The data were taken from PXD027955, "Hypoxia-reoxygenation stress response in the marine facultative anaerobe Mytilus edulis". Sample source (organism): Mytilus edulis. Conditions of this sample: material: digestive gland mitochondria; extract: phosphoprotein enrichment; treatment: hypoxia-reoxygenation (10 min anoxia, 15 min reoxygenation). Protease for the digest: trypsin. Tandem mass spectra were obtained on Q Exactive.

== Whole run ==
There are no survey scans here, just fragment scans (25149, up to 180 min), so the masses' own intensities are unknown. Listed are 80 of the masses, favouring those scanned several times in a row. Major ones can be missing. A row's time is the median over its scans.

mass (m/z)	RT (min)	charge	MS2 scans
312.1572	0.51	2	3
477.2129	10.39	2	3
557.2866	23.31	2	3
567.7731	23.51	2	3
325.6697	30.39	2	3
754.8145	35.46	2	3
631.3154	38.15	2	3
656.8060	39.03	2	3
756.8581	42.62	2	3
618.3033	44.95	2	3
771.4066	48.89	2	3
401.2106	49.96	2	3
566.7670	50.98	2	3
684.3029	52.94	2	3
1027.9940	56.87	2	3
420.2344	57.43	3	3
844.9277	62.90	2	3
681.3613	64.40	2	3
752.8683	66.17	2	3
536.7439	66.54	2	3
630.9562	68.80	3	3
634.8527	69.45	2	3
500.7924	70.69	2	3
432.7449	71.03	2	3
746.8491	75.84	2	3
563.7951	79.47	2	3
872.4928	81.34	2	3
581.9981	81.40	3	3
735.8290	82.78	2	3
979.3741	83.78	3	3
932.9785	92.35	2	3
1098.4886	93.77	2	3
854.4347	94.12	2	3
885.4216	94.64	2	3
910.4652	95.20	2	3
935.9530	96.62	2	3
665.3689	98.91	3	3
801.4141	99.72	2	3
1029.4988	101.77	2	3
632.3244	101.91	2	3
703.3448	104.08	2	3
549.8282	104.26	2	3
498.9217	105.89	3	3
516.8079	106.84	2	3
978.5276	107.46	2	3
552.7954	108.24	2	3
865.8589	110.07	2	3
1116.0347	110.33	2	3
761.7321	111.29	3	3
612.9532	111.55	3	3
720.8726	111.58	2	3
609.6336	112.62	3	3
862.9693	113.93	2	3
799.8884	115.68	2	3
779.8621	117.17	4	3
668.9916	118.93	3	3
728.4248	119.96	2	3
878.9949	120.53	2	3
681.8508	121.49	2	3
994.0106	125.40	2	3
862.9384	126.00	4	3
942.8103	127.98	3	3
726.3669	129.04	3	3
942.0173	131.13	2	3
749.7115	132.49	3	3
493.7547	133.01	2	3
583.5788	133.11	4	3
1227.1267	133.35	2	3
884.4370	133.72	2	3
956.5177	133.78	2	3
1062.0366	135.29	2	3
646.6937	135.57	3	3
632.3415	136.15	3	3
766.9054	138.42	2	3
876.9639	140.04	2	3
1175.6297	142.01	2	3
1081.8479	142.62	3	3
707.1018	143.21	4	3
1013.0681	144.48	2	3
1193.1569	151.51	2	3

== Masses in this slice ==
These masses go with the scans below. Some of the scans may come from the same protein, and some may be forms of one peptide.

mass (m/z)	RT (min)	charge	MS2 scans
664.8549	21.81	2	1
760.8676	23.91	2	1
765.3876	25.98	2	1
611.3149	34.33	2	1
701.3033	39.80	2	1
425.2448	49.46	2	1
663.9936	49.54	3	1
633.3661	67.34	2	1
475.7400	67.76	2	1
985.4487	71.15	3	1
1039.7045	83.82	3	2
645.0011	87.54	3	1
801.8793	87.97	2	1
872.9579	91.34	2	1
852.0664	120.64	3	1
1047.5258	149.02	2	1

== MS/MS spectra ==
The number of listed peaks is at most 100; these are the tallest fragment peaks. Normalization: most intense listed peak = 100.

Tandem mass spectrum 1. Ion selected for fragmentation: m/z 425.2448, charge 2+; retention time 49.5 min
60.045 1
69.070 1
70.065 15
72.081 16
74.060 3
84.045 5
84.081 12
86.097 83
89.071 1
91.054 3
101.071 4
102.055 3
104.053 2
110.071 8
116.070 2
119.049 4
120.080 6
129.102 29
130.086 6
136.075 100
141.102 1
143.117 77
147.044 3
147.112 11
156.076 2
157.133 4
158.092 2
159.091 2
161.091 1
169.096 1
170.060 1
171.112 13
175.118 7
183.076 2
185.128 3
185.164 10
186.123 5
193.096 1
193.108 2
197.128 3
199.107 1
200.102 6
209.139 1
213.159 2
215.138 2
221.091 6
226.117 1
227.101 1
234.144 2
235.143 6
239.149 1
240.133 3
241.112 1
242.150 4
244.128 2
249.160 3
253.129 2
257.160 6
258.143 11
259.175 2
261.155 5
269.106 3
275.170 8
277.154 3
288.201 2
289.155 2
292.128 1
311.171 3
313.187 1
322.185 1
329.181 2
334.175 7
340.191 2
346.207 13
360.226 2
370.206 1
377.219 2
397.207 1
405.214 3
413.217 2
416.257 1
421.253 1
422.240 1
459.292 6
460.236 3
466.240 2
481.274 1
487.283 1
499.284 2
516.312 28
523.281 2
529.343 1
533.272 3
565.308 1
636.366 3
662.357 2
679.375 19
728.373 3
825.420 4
Shortlist: {"GLYGLAQK": "99%"}
Marked peaks:
84.045,imm(Q-NH3)
84.081,imm(K-NH3)
86.097,imm(L/I)
101.071,imm(Q)
129.102,y1-H2O
130.086,y1-NH3
136.075,imm(Y)
143.117,a2
147.112,y1
157.133,internal-LA-CO
171.112,b2
185.128,internal-LA
193.096,internal-YG-CO
200.102,internal-AQ
221.091,internal-YG
242.150,internal-GLA
249.160,internal-LY-CO
257.160,y2-H2O
258.143,y2-NH3
275.170,y2
277.154,internal-LY
313.187,internal-LAQ
329.181,y3-NH3
334.175,b3
340.191,y6 2+
346.207,y3
370.206,internal-GLAQ
405.214,internal-YGLA
459.292,y4
499.284,y5-NH3
516.312,y5
679.375,y6

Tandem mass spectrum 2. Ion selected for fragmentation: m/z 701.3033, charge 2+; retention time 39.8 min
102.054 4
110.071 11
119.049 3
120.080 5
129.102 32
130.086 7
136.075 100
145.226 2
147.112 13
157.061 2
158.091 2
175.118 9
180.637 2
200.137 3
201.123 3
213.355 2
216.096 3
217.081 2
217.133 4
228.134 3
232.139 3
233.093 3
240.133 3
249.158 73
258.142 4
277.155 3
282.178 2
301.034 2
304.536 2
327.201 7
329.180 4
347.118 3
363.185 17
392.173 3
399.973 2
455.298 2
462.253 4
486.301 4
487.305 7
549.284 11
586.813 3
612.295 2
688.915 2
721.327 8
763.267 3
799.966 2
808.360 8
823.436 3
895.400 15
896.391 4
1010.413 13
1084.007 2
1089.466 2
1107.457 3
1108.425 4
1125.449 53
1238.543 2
Shortlist: {"YIDDSSGDSVSEK": "99%"}
Marked peaks:
102.054,imm(E)
129.102,y1-H2O
130.086,y1-NH3
136.075,imm(Y)
147.112,y1
217.081,internal-SE
249.158,a2
258.142,y2-H2O
277.155,b2
347.118,internal-DSSG
363.185,y3
392.173,b3
462.253,y4
549.284,y5
721.327,y7
808.360,y8
895.400,y9
1010.413,y10
1107.457,y11-H2O
1108.425,b11-H2O
1125.449,y11
1238.543,y12

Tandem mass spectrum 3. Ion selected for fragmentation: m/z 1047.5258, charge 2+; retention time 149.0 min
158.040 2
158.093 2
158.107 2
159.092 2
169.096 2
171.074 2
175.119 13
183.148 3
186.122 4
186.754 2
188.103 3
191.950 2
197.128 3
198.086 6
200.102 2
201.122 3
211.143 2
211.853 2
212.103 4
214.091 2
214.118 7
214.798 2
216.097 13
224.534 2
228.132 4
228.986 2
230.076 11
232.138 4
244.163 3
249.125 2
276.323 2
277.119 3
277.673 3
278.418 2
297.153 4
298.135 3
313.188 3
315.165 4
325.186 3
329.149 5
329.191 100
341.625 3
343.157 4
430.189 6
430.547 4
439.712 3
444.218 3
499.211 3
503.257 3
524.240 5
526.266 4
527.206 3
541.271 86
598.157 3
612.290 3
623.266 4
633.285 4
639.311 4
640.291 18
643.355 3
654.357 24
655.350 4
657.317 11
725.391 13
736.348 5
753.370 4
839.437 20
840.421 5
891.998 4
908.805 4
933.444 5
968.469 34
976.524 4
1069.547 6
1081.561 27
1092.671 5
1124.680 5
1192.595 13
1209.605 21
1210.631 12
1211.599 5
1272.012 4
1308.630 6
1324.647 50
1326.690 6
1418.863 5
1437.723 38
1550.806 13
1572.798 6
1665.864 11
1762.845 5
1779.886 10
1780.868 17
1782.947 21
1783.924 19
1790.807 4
Shortlist: {"NTVDNLLDQLENALPDGPR": "99%"}
Marked peaks:
158.093,y1-NH3
175.119,y1
183.148,internal-LP-CO
188.103,a2
198.086,b2-H2O
201.122,internal-TV
211.143,internal-LP
216.097,b2
228.132,internal-NL
230.076,internal-DN
297.153,b3-H2O
298.135,b3-NH3
315.165,b3
329.191,y3
343.157,internal-DNL
430.189,b4
444.218,y4
524.240,y5-NH3
527.206,b5-NH3
541.271,y5
639.311,b6-H2O
640.291,b6-NH3
654.357,y6
657.317,b6
725.391,y7
753.370,b7-NH3
839.437,y8
968.469,y9
1081.561,y10
1192.595,y11-NH3
1209.605,y11
1324.647,y12
1437.723,y13
1550.806,y14
1762.845,y16-NH3
1779.886,y16

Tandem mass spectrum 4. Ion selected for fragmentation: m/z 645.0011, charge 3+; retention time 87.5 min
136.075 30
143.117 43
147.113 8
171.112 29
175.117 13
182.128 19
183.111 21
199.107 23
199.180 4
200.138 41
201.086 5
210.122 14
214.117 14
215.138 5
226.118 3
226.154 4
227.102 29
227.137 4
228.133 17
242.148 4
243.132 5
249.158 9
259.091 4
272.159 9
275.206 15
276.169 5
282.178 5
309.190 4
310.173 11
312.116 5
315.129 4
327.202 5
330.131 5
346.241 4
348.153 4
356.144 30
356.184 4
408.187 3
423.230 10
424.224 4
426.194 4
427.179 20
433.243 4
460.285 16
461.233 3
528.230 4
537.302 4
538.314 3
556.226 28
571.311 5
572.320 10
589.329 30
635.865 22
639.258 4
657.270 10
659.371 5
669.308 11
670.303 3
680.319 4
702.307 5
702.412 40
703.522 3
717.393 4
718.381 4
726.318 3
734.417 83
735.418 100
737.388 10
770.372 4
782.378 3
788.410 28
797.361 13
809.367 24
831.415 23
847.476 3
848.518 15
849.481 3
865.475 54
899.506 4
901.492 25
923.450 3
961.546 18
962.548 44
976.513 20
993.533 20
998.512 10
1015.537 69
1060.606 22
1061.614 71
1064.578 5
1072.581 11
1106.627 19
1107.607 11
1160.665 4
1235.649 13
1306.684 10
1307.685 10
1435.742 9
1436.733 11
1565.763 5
Shortlist: {"GLTPEEAELQYLENAKK": "99%"}
Marked peaks:
136.075,imm(Y)
143.117,a2
147.113,y1
171.112,b2
272.159,b3
275.206,y2
312.116,internal-EEA-H2O
315.129,internal-ENA
330.131,internal-EEA
346.241,y3
356.144,internal-PEE
427.179,internal-PEEA
433.243,y7 2+
460.285,y4
556.226,internal-PEEAE
571.311,y5-H2O
589.329,y5
669.308,internal-PEEAEL
680.319,b7-H2O
702.412,y6
718.381,y12 2+
809.367,b8-H2O
831.415,y14 2+
847.476,y7-H2O
865.475,y7
976.513,y8-NH3
993.533,y8
1106.627,y9
1235.649,y10
1306.684,y11
1307.685,y11 isotope
1435.742,y12
1436.733,y12 isotope

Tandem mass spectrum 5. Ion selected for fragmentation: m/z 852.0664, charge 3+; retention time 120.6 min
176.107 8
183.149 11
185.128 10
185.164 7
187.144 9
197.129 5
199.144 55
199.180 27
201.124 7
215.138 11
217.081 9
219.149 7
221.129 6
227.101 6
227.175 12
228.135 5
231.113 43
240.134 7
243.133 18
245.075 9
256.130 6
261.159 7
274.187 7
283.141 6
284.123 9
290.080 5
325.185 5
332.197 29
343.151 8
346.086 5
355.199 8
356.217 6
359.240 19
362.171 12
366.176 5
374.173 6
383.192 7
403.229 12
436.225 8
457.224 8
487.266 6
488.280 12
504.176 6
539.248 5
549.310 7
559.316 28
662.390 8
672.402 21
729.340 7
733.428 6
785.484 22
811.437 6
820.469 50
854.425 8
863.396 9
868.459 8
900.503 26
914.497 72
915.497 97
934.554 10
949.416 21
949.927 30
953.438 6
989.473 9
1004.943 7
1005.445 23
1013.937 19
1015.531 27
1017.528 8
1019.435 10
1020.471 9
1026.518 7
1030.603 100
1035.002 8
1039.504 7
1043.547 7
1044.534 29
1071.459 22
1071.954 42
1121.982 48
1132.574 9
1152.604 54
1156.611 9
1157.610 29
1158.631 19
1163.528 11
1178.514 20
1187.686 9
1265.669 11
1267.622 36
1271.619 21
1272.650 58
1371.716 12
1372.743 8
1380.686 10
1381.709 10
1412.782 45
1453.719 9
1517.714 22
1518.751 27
Shortlist: {"VVITDEGDDDDLDHDDLLAEAIR": "99%"}
Marked peaks:
199.144,b2
346.086,internal-DDD
359.240,y3
366.176,internal-LDH
457.224,internal-DDLL
488.280,y4
559.316,y5
672.402,y6
785.484,y7
863.396,y15 2+
900.503,y8
949.416,y17 2+
1004.943,y18-H2O 2+
1005.445,y18-NH3 2+
1013.937,y18 2+
1015.531,y9
1071.459,y19 2+
1071.954,y19 2+ isotope
1121.982,y20 2+
1152.604,y10
1178.514,y21 2+
1267.622,y11
1380.686,y12

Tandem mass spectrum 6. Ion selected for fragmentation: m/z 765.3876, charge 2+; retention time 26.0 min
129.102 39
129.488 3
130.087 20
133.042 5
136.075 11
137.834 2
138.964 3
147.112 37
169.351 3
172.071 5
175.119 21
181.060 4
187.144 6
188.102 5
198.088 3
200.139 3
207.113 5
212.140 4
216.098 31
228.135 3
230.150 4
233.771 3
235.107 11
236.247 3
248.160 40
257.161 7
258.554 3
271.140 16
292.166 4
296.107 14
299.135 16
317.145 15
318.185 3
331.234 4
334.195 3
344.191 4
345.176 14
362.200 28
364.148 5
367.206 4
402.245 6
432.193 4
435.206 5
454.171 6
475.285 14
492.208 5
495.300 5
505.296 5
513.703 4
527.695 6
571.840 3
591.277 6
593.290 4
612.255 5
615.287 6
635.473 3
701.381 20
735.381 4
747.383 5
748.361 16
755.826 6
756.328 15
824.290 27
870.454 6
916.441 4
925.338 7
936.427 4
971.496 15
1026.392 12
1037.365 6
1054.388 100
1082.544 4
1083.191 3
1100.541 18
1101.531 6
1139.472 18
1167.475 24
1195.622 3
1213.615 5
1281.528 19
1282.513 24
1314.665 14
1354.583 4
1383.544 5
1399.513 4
Shortlist: {"SQTIETTTYKTEK": "98%"}
Marked peaks:
129.102,y1-H2O
130.087,y1-NH3
136.075,imm(Y)
147.112,y1
188.102,a2
198.088,b2-H2O
216.098,b2
299.135,b3-H2O
317.145,b3
505.296,y4
870.454,y7
971.496,y8
1082.544,y9-H2O
1100.541,y9
1195.622,y10-H2O
1213.615,y10
1314.665,y11

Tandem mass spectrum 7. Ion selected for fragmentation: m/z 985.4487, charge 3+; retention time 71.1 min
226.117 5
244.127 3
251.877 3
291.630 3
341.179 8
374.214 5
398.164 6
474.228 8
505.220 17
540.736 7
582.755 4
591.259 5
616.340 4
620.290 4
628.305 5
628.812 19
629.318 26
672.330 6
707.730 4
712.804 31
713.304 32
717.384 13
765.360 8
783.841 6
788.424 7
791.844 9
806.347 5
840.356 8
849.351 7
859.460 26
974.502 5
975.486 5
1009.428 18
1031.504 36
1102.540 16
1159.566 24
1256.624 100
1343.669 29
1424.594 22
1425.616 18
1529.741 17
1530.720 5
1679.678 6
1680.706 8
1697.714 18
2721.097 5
Shortlist: {"TDRTPGHEDATQDWSPGAGDAATLEAQR selected as M+1": "99%"}
Marked peaks:
226.117,internal-PGA
244.127,internal-AAT
374.214,y3
398.164,internal-PGAGD
474.228,b4
505.220,b9 2+
540.736,b10 2+
582.755,b11-NH3 2+
591.259,b11 2+
616.340,y5
620.290,y13-NH3 2+
628.305,b6
628.812,y13 2+
629.318,y13 2+ isotope
672.330,y14 2+
712.804,b13 2+
713.304,b13 2+ isotope
717.384,y6
765.360,b7
788.424,y7
840.356,b15-H2O 2+
849.351,b15 2+
859.460,y8
974.502,y9
1009.428,b9
1031.504,y10
1102.540,y11
1159.566,y12
1256.624,y13
1343.669,y14
1424.594,b13
1529.741,y15
1679.678,b15-H2O
1680.706,b15-NH3
1697.714,b15

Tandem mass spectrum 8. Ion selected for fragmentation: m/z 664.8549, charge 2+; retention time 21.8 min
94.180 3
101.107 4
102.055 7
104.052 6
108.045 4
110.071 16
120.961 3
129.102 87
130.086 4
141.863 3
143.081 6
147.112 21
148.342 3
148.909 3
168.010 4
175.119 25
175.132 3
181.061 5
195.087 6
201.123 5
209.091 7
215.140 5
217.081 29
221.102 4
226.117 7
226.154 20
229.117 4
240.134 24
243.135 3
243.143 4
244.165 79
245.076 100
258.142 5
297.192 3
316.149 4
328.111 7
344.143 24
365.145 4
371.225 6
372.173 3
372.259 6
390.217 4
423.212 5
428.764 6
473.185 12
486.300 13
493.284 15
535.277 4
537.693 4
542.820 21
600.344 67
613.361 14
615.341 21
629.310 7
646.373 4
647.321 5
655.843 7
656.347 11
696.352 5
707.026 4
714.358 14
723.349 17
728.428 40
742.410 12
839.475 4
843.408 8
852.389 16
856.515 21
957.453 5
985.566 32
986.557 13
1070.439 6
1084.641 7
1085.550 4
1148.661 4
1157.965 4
Shortlist: {"DEVEKIENKPK": "99%"}
Marked peaks:
101.107,imm(K)
102.055,imm(E)
129.102,y1-H2O
130.086,y1-NH3
147.112,y1
201.123,internal-EV-CO
215.140,internal-IE-CO
217.081,a2
226.154,y2-H2O
229.117,internal-EV
240.134,internal-EK-H2O
243.135,internal-IE
243.143,internal-NK
244.165,y2
245.076,b2
258.142,internal-EK
316.149,a3
344.143,b3
371.225,internal-EKI
372.259,y3
428.764,y7 2+
473.185,b4
486.300,y4
493.284,y8 2+
542.820,y9 2+
615.341,y5
655.843,precursor-H2O 2+
656.347,precursor-NH3 2+
696.352,b6-H2O
714.358,b6
728.428,y6
843.408,b7
856.515,y7
957.453,b8
985.566,y8
1084.641,y9
1085.550,b9

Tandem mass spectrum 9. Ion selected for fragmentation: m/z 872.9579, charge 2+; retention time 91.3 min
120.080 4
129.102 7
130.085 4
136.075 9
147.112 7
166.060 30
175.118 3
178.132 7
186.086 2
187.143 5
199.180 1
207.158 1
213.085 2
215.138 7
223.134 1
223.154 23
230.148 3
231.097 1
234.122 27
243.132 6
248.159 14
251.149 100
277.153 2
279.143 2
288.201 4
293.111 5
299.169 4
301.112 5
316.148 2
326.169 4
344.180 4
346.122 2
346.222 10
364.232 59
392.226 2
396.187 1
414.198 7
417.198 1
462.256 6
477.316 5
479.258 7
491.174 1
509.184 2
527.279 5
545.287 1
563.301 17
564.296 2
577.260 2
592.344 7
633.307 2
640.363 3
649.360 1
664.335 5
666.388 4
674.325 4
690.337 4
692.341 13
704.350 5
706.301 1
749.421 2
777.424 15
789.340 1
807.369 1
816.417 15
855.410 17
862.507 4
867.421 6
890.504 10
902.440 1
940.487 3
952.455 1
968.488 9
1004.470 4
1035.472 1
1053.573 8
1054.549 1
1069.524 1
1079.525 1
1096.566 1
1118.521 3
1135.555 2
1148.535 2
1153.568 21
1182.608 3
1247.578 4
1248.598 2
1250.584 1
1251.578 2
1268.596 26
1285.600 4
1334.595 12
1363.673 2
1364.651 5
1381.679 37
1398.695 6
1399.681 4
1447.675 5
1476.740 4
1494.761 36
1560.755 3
Shortlist: {"IHLLDGQLYETDVTK": "99%"}
Marked peaks:
129.102,y1-H2O
130.085,y1-NH3
136.075,imm(Y)
147.112,y1
186.086,internal-GQ
213.085,internal-ET-H2O
223.154,a2
230.148,y2-H2O
231.097,internal-ET
248.159,y2
251.149,b2
277.153,internal-LY
293.111,internal-YE
299.169,internal-GQL
301.112,internal-DGQ
316.148,internal-TDV
346.122,internal-ETD
346.222,b3-H2O
364.232,b3
414.198,internal-LDGQ
417.198,internal-TDVT
462.256,y4
477.316,b4
479.258,internal-HLLD
509.184,internal-YETD
545.287,y5-H2O
563.301,y5
592.344,b5
649.360,b6
674.325,y6-H2O
692.341,y6
777.424,b7
816.417,y14 2+
855.410,y7
862.507,a8
890.504,b8
968.488,y8
1053.573,b9
1079.525,y9-NH3
1135.555,y10-H2O
1153.568,y10
1182.608,b10
1250.584,y11-H2O
1251.578,y11-NH3
1268.596,y11
1363.673,y12-H2O
1364.651,y12-NH3
1381.679,y12
1398.695,b12
1476.740,y13-H2O
1494.761,y13

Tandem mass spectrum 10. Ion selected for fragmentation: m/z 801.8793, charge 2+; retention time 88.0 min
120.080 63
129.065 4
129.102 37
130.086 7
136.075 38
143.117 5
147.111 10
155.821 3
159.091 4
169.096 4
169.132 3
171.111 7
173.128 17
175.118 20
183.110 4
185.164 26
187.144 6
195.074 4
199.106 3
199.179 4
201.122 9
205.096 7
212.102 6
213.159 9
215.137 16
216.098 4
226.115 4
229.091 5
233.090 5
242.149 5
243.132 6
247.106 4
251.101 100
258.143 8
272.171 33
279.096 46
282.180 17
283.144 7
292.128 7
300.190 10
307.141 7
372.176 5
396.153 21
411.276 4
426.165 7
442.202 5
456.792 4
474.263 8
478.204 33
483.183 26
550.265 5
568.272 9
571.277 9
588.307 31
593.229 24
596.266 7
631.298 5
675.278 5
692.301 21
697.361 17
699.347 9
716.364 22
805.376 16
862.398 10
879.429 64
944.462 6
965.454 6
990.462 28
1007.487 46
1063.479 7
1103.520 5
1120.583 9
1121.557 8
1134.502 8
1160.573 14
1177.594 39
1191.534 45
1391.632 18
Shortlist: {"DYFGLQYQNNNVK": "99%"}
Marked peaks:
120.080,imm(F)
129.102,y1-H2O
130.086,y1-NH3
136.075,imm(Y)
143.117,internal-GL-CO
147.111,y1
171.111,internal-GL
205.096,internal-FG
229.091,internal-NN
242.149,internal-LQ
251.101,a2
279.096,b2
292.128,internal-QY
426.165,b3
442.202,internal-NNNV
474.263,y4
483.183,b4
568.272,a5
571.277,y5-NH3
588.307,y5
596.266,b5
699.347,y6-NH3
716.364,y6
862.398,y7-NH3
879.429,y7
990.462,y8-NH3
1007.487,y8
1120.583,y9
1160.573,y10-NH3
1177.594,y10
Probable second peptide in the scan: LVSIGAEEIVDGNC(+57.02)K, 2+, precursor 802.41. Ions: b2 213.159, b3 300.190, y2 307.141, y4 478.204, y5 593.229, y6 692.301, y10 1134.502, y13 1391.632

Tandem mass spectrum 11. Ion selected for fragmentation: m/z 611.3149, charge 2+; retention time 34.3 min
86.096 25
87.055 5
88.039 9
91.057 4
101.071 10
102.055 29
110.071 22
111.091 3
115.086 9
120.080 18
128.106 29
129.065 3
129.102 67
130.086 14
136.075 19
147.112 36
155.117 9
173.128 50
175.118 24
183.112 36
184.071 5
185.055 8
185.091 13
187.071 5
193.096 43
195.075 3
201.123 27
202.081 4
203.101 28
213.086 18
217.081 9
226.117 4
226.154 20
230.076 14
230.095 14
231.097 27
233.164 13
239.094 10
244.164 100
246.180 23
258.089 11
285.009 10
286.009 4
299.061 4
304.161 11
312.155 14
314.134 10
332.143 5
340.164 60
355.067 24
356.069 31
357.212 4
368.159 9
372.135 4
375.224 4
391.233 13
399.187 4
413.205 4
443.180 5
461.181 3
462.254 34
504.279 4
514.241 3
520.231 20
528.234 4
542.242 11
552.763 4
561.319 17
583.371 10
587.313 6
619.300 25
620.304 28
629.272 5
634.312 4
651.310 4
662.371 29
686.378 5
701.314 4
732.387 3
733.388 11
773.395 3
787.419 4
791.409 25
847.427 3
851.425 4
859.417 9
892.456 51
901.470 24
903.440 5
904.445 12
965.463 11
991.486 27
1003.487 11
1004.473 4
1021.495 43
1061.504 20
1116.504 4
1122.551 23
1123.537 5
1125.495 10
Shortlist: {"VTETETVSEVK": "99%"}
Marked peaks:
102.055,imm(E)
129.102,y1-H2O
130.086,y1-NH3
147.112,y1
173.128,a2
183.112,b2-H2O
201.123,b2
246.180,y2
312.155,b3-H2O
314.134,internal-TET-H2O
332.143,internal-TET
357.212,y3-H2O
375.224,y3
413.205,b4-H2O
461.181,internal-TETE
462.254,y4
542.242,b5-H2O
552.763,y10-H2O 2+
561.319,y5
662.371,y6
773.395,y7-H2O
791.409,y7
892.456,y8
1003.487,y9-H2O
1004.473,y9-NH3
1021.495,y9
1122.551,y10

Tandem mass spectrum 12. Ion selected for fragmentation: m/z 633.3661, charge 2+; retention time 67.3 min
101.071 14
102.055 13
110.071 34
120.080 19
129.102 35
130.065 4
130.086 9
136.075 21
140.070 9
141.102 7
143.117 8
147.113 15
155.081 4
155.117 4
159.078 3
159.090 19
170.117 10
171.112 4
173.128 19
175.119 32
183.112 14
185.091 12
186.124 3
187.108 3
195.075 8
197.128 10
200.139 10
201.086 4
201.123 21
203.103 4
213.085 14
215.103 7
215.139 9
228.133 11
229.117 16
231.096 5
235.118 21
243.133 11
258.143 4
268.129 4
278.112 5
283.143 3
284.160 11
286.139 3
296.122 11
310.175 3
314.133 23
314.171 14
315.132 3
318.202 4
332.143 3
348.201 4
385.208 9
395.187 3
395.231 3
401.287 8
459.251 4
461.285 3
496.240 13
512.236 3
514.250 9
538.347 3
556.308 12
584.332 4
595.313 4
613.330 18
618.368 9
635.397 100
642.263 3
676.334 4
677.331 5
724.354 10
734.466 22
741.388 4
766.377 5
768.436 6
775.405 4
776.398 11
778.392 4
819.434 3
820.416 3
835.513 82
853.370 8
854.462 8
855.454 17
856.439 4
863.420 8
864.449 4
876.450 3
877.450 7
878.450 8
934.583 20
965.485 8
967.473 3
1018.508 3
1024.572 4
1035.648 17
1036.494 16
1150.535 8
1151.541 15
Shortlist: {"ETTVTVPHLIR": "99%"}
Marked peaks:
102.055,a1
110.071,imm(H)
175.119,y1
203.103,a2
213.085,b2-H2O
231.096,b2
314.133,b3-H2O
318.202,y5 2+
332.143,b3
348.201,internal-PHL
401.287,y3
461.285,internal-PHLI
514.250,b5-H2O
538.347,y4
618.368,y5-NH3
635.397,y5
734.466,y6
835.513,y7
934.583,y8

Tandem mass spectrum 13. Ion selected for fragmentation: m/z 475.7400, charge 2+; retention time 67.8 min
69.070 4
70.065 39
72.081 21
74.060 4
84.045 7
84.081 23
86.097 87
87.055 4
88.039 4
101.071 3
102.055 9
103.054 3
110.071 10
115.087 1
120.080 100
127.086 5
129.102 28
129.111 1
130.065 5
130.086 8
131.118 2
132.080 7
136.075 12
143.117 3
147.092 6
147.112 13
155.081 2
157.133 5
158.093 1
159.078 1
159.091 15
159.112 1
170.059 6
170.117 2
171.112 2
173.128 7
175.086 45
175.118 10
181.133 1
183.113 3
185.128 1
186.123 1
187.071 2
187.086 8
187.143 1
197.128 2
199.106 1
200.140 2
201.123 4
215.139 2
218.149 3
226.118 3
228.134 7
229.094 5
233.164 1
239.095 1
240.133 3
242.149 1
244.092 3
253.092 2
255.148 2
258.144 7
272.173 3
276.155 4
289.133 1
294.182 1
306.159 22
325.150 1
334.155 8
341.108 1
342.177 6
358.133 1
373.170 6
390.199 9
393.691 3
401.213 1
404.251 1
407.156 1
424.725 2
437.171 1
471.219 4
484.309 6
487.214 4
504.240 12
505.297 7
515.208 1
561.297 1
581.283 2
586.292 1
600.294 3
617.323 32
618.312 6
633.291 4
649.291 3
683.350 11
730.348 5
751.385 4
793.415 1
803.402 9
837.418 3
Shortlist: {"FWLNNEK": "99%"}
Marked peaks:
84.045,imm(E-H2O)
84.081,imm(K-NH3)
86.097,imm(L/I)
87.055,imm(N)
102.055,imm(E)
120.080,imm(F)
129.102,y1-H2O
130.086,y1-NH3
147.112,y1
159.091,imm(W)
200.140,internal-LN-CO
228.134,internal-LN
229.094,internal-NN
244.092,internal-NE
258.144,y2-H2O
276.155,y2
306.159,a2
334.155,b2
342.177,internal-LNN
358.133,internal-NNE
373.170,y3-NH3
390.199,y3
393.691,y6-NH3 2+
471.219,internal-LNNE
487.214,y4-NH3
504.240,y4
600.294,y5-NH3
617.323,y5
803.402,y6

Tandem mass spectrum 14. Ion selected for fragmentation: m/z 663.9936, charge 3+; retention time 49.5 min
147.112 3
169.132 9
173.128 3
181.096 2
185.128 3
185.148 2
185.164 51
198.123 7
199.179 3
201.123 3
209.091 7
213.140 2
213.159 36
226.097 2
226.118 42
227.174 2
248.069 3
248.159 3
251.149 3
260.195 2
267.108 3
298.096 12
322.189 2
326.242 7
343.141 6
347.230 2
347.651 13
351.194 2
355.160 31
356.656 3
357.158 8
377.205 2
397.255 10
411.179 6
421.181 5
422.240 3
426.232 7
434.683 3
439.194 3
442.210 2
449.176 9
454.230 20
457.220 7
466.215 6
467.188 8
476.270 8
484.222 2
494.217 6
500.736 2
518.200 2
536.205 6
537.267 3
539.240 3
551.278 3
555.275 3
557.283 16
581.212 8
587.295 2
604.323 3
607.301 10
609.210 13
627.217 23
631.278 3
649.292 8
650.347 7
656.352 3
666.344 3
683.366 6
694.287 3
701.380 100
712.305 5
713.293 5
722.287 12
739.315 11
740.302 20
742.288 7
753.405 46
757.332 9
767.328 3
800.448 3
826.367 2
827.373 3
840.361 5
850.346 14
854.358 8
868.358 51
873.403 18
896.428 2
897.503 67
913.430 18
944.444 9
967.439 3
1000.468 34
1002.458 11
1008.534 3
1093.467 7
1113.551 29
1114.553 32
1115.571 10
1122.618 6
Shortlist: {"EAEHC(+57.02)IQPQPVPQEVTK": "99%"}
Marked peaks:
147.112,y1
173.128,internal-VT-CO
198.123,internal-QP-CO
201.123,internal-VT
226.118,internal-QP
248.159,y2
267.108,internal-EH
298.096,internal-HC(+57.02)
347.230,y3
351.194,y6 2+
355.160,internal-PQE
411.179,internal-HC(+57.02)I
422.240,internal-PQPV
434.683,b7 2+
439.194,a4
449.176,b4-H2O
454.230,internal-VPQE
467.188,b4
476.270,y4
539.240,internal-HC(+57.02)IQ
551.278,internal-PVPQE
555.275,internal-PQEVT
604.323,y5
609.210,b5-H2O
627.217,b5
650.347,internal-PVPQEV
683.366,y6-H2O
701.380,y6
712.305,a6
722.287,b6-H2O
740.302,b6
800.448,y7
840.361,a7
850.346,b7-H2O
868.358,b7
897.503,y8
913.430,b16-H2O 2+
1008.534,y9-NH3
1093.467,b9
1122.618,y10

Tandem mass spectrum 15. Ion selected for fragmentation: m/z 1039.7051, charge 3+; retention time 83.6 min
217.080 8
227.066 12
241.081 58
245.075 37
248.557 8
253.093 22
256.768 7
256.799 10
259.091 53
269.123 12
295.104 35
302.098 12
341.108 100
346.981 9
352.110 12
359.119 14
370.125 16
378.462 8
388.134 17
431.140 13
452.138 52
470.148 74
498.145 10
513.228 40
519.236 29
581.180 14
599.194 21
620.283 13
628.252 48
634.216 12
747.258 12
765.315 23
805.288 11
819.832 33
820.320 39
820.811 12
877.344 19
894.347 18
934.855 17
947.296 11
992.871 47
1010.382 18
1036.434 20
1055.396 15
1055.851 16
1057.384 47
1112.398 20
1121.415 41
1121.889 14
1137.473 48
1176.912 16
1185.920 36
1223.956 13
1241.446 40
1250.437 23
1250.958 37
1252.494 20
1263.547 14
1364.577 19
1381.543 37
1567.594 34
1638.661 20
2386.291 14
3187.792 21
Shortlist: no peptide assigned

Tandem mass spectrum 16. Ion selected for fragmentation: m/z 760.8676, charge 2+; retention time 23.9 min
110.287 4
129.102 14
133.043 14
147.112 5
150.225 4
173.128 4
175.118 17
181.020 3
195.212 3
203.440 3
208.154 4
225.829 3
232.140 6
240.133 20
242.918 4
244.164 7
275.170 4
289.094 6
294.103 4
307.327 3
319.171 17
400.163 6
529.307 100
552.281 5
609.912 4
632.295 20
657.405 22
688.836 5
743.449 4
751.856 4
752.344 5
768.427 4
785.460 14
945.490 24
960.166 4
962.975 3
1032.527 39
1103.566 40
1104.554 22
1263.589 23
Shortlist: {"GSLC(+57.02)ASC(+57.02)QKPISGR": "99%"}
Marked peaks:
133.043,imm(C(cam))
175.118,y1
232.140,y2
240.133,b3-H2O
289.094,internal-C(+57.02)Q
319.171,y3
400.163,b4-H2O
529.307,y5
552.281,y10 2+
632.295,y11 2+
657.405,y6
688.836,y12 2+
751.856,precursor-H2O 2+
768.427,y7-NH3
785.460,y7
945.490,y8
1032.527,y9
1103.566,y10
1263.589,y11

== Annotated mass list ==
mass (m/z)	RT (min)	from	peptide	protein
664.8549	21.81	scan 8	DEVEKIENKPK	Protein 4.1 homolog,Cytoskeletal protein 4.1,Band 4.1-like protein 1,Band 4.1-like protein 2,Protein 4.1,Band 4.1-like protein 3 (A0A8S3SC82)
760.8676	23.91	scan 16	GSLC(+57.02)ASC(+57.02)QKPISGR	PXN (A0A8S3R120)
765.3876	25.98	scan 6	SQTIETTTYKTEK	Protein 4.1 homolog,Cytoskeletal protein 4.1,Band 4.1-like protein 1,Band 4.1-like protein 2,Protein 4.1,Band 4.1-like protein 3 (A0A8S3SC82)
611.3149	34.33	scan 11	VTETETVSEVK	Protein 4.1 homolog,Cytoskeletal protein 4.1,Band 4.1-like protein 1,Band 4.1-like protein 2,Protein 4.1,Band 4.1-like protein 3 (A0A8S3SC82)
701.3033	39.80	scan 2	YIDDSSGDSVSEK	Protein 4.1 homolog,Cytoskeletal protein 4.1,Band 4.1-like protein 1,Band 4.1-like protein 2,Protein 4.1,Band 4.1-like protein 3 (A0A8S3SC82)
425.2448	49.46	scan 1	GLYGLAQK	Uncharacterized protein (A0A8S3UHQ3)
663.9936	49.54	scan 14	EAEHC(+57.02)IQPQPVPQEVTK	Protein 4.1 homolog,Cytoskeletal protein 4.1,Band 4.1-like protein 1,Band 4.1-like protein 2,Protein 4.1,Band 4.1-like protein 3 (A0A8S3SC82)
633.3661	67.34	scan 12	ETTVTVPHLIR	Uncharacterized protein (A0A8S3UHQ3)
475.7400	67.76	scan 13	FWLNNEK	Protein 4.1 homolog,Cytoskeletal protein 4.1,Band 4.1-like protein 1,Band 4.1-like protein 2,Protein 4.1,Band 4.1-like protein 3 (A0A8S3SC82)
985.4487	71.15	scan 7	TDRTPGHEDATQDWSPGAGDAATLEAQR selected as M+1	Protein 4.1 homolog,Cytoskeletal protein 4.1,Band 4.1-like protein 1,Band 4.1-like protein 2,Protein 4.1,Band 4.1-like protein 3 (A0A8S3SC82)
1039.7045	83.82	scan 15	unknown	-
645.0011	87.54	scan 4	GLTPEEAELQYLENAKK	Protein 4.1 homolog,Cytoskeletal protein 4.1,Band 4.1-like protein 1,Band 4.1-like protein 2,Protein 4.1,Band 4.1-like protein 3 (A0A8S3SC82)
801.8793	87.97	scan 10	DYFGLQYQNNNVK	Protein 4.1 homolog,Cytoskeletal protein 4.1,Band 4.1-like protein 1,Band 4.1-like protein 2,Protein 4.1,Band 4.1-like protein 3 (A0A8S3SC82)
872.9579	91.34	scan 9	IHLLDGQLYETDVTK	Protein 4.1 homolog,Cytoskeletal protein 4.1,Band 4.1-like protein 1,Band 4.1-like protein 2,Protein 4.1,Band 4.1-like protein 3 (A0A8S3SC82)
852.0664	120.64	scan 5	VVITDEGDDDDLDHDDLLAEAIR	Protein 4.1 homolog,Cytoskeletal protein 4.1,Band 4.1-like protein 1,Band 4.1-like protein 2,Protein 4.1,Band 4.1-like protein 3 (A0A8S3SC82)
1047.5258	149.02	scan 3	NTVDNLLDQLENALPDGPR	PXN (A0A8S3R120)

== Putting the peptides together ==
- Scans 1 and 12: 2 peptides of Uncharacterized protein (MEDL_57681, A0A8S3UHQ3). These scans cover residues 70-80 and 130-137 of its 166 residues.
- Scans 2, 4, 5, 6, 7, 8, 9, 10, 11, 13 and 14: 11 peptides of Protein 4.1 homolog,Cytoskeletal protein 4.1,Band 4.1-like protein 1,Band 4.1-like protein 2,Protein 4.1,Band 4.1-like protein 3 (MEDL_32026, A0A8S3SC82). These scans cover residues 89-105, 222-236, 257-276, 388-404, 527-537, 616-643, 1071-1081, 1269-1281, 1761-1773 and 1785-1807 of its 1837 residues.
- Scans 3 and 16: 2 peptides of PXN (MEDL_15330, A0A8S3R120). These scans cover residues 42-60 and 363-376 of its 422 residues.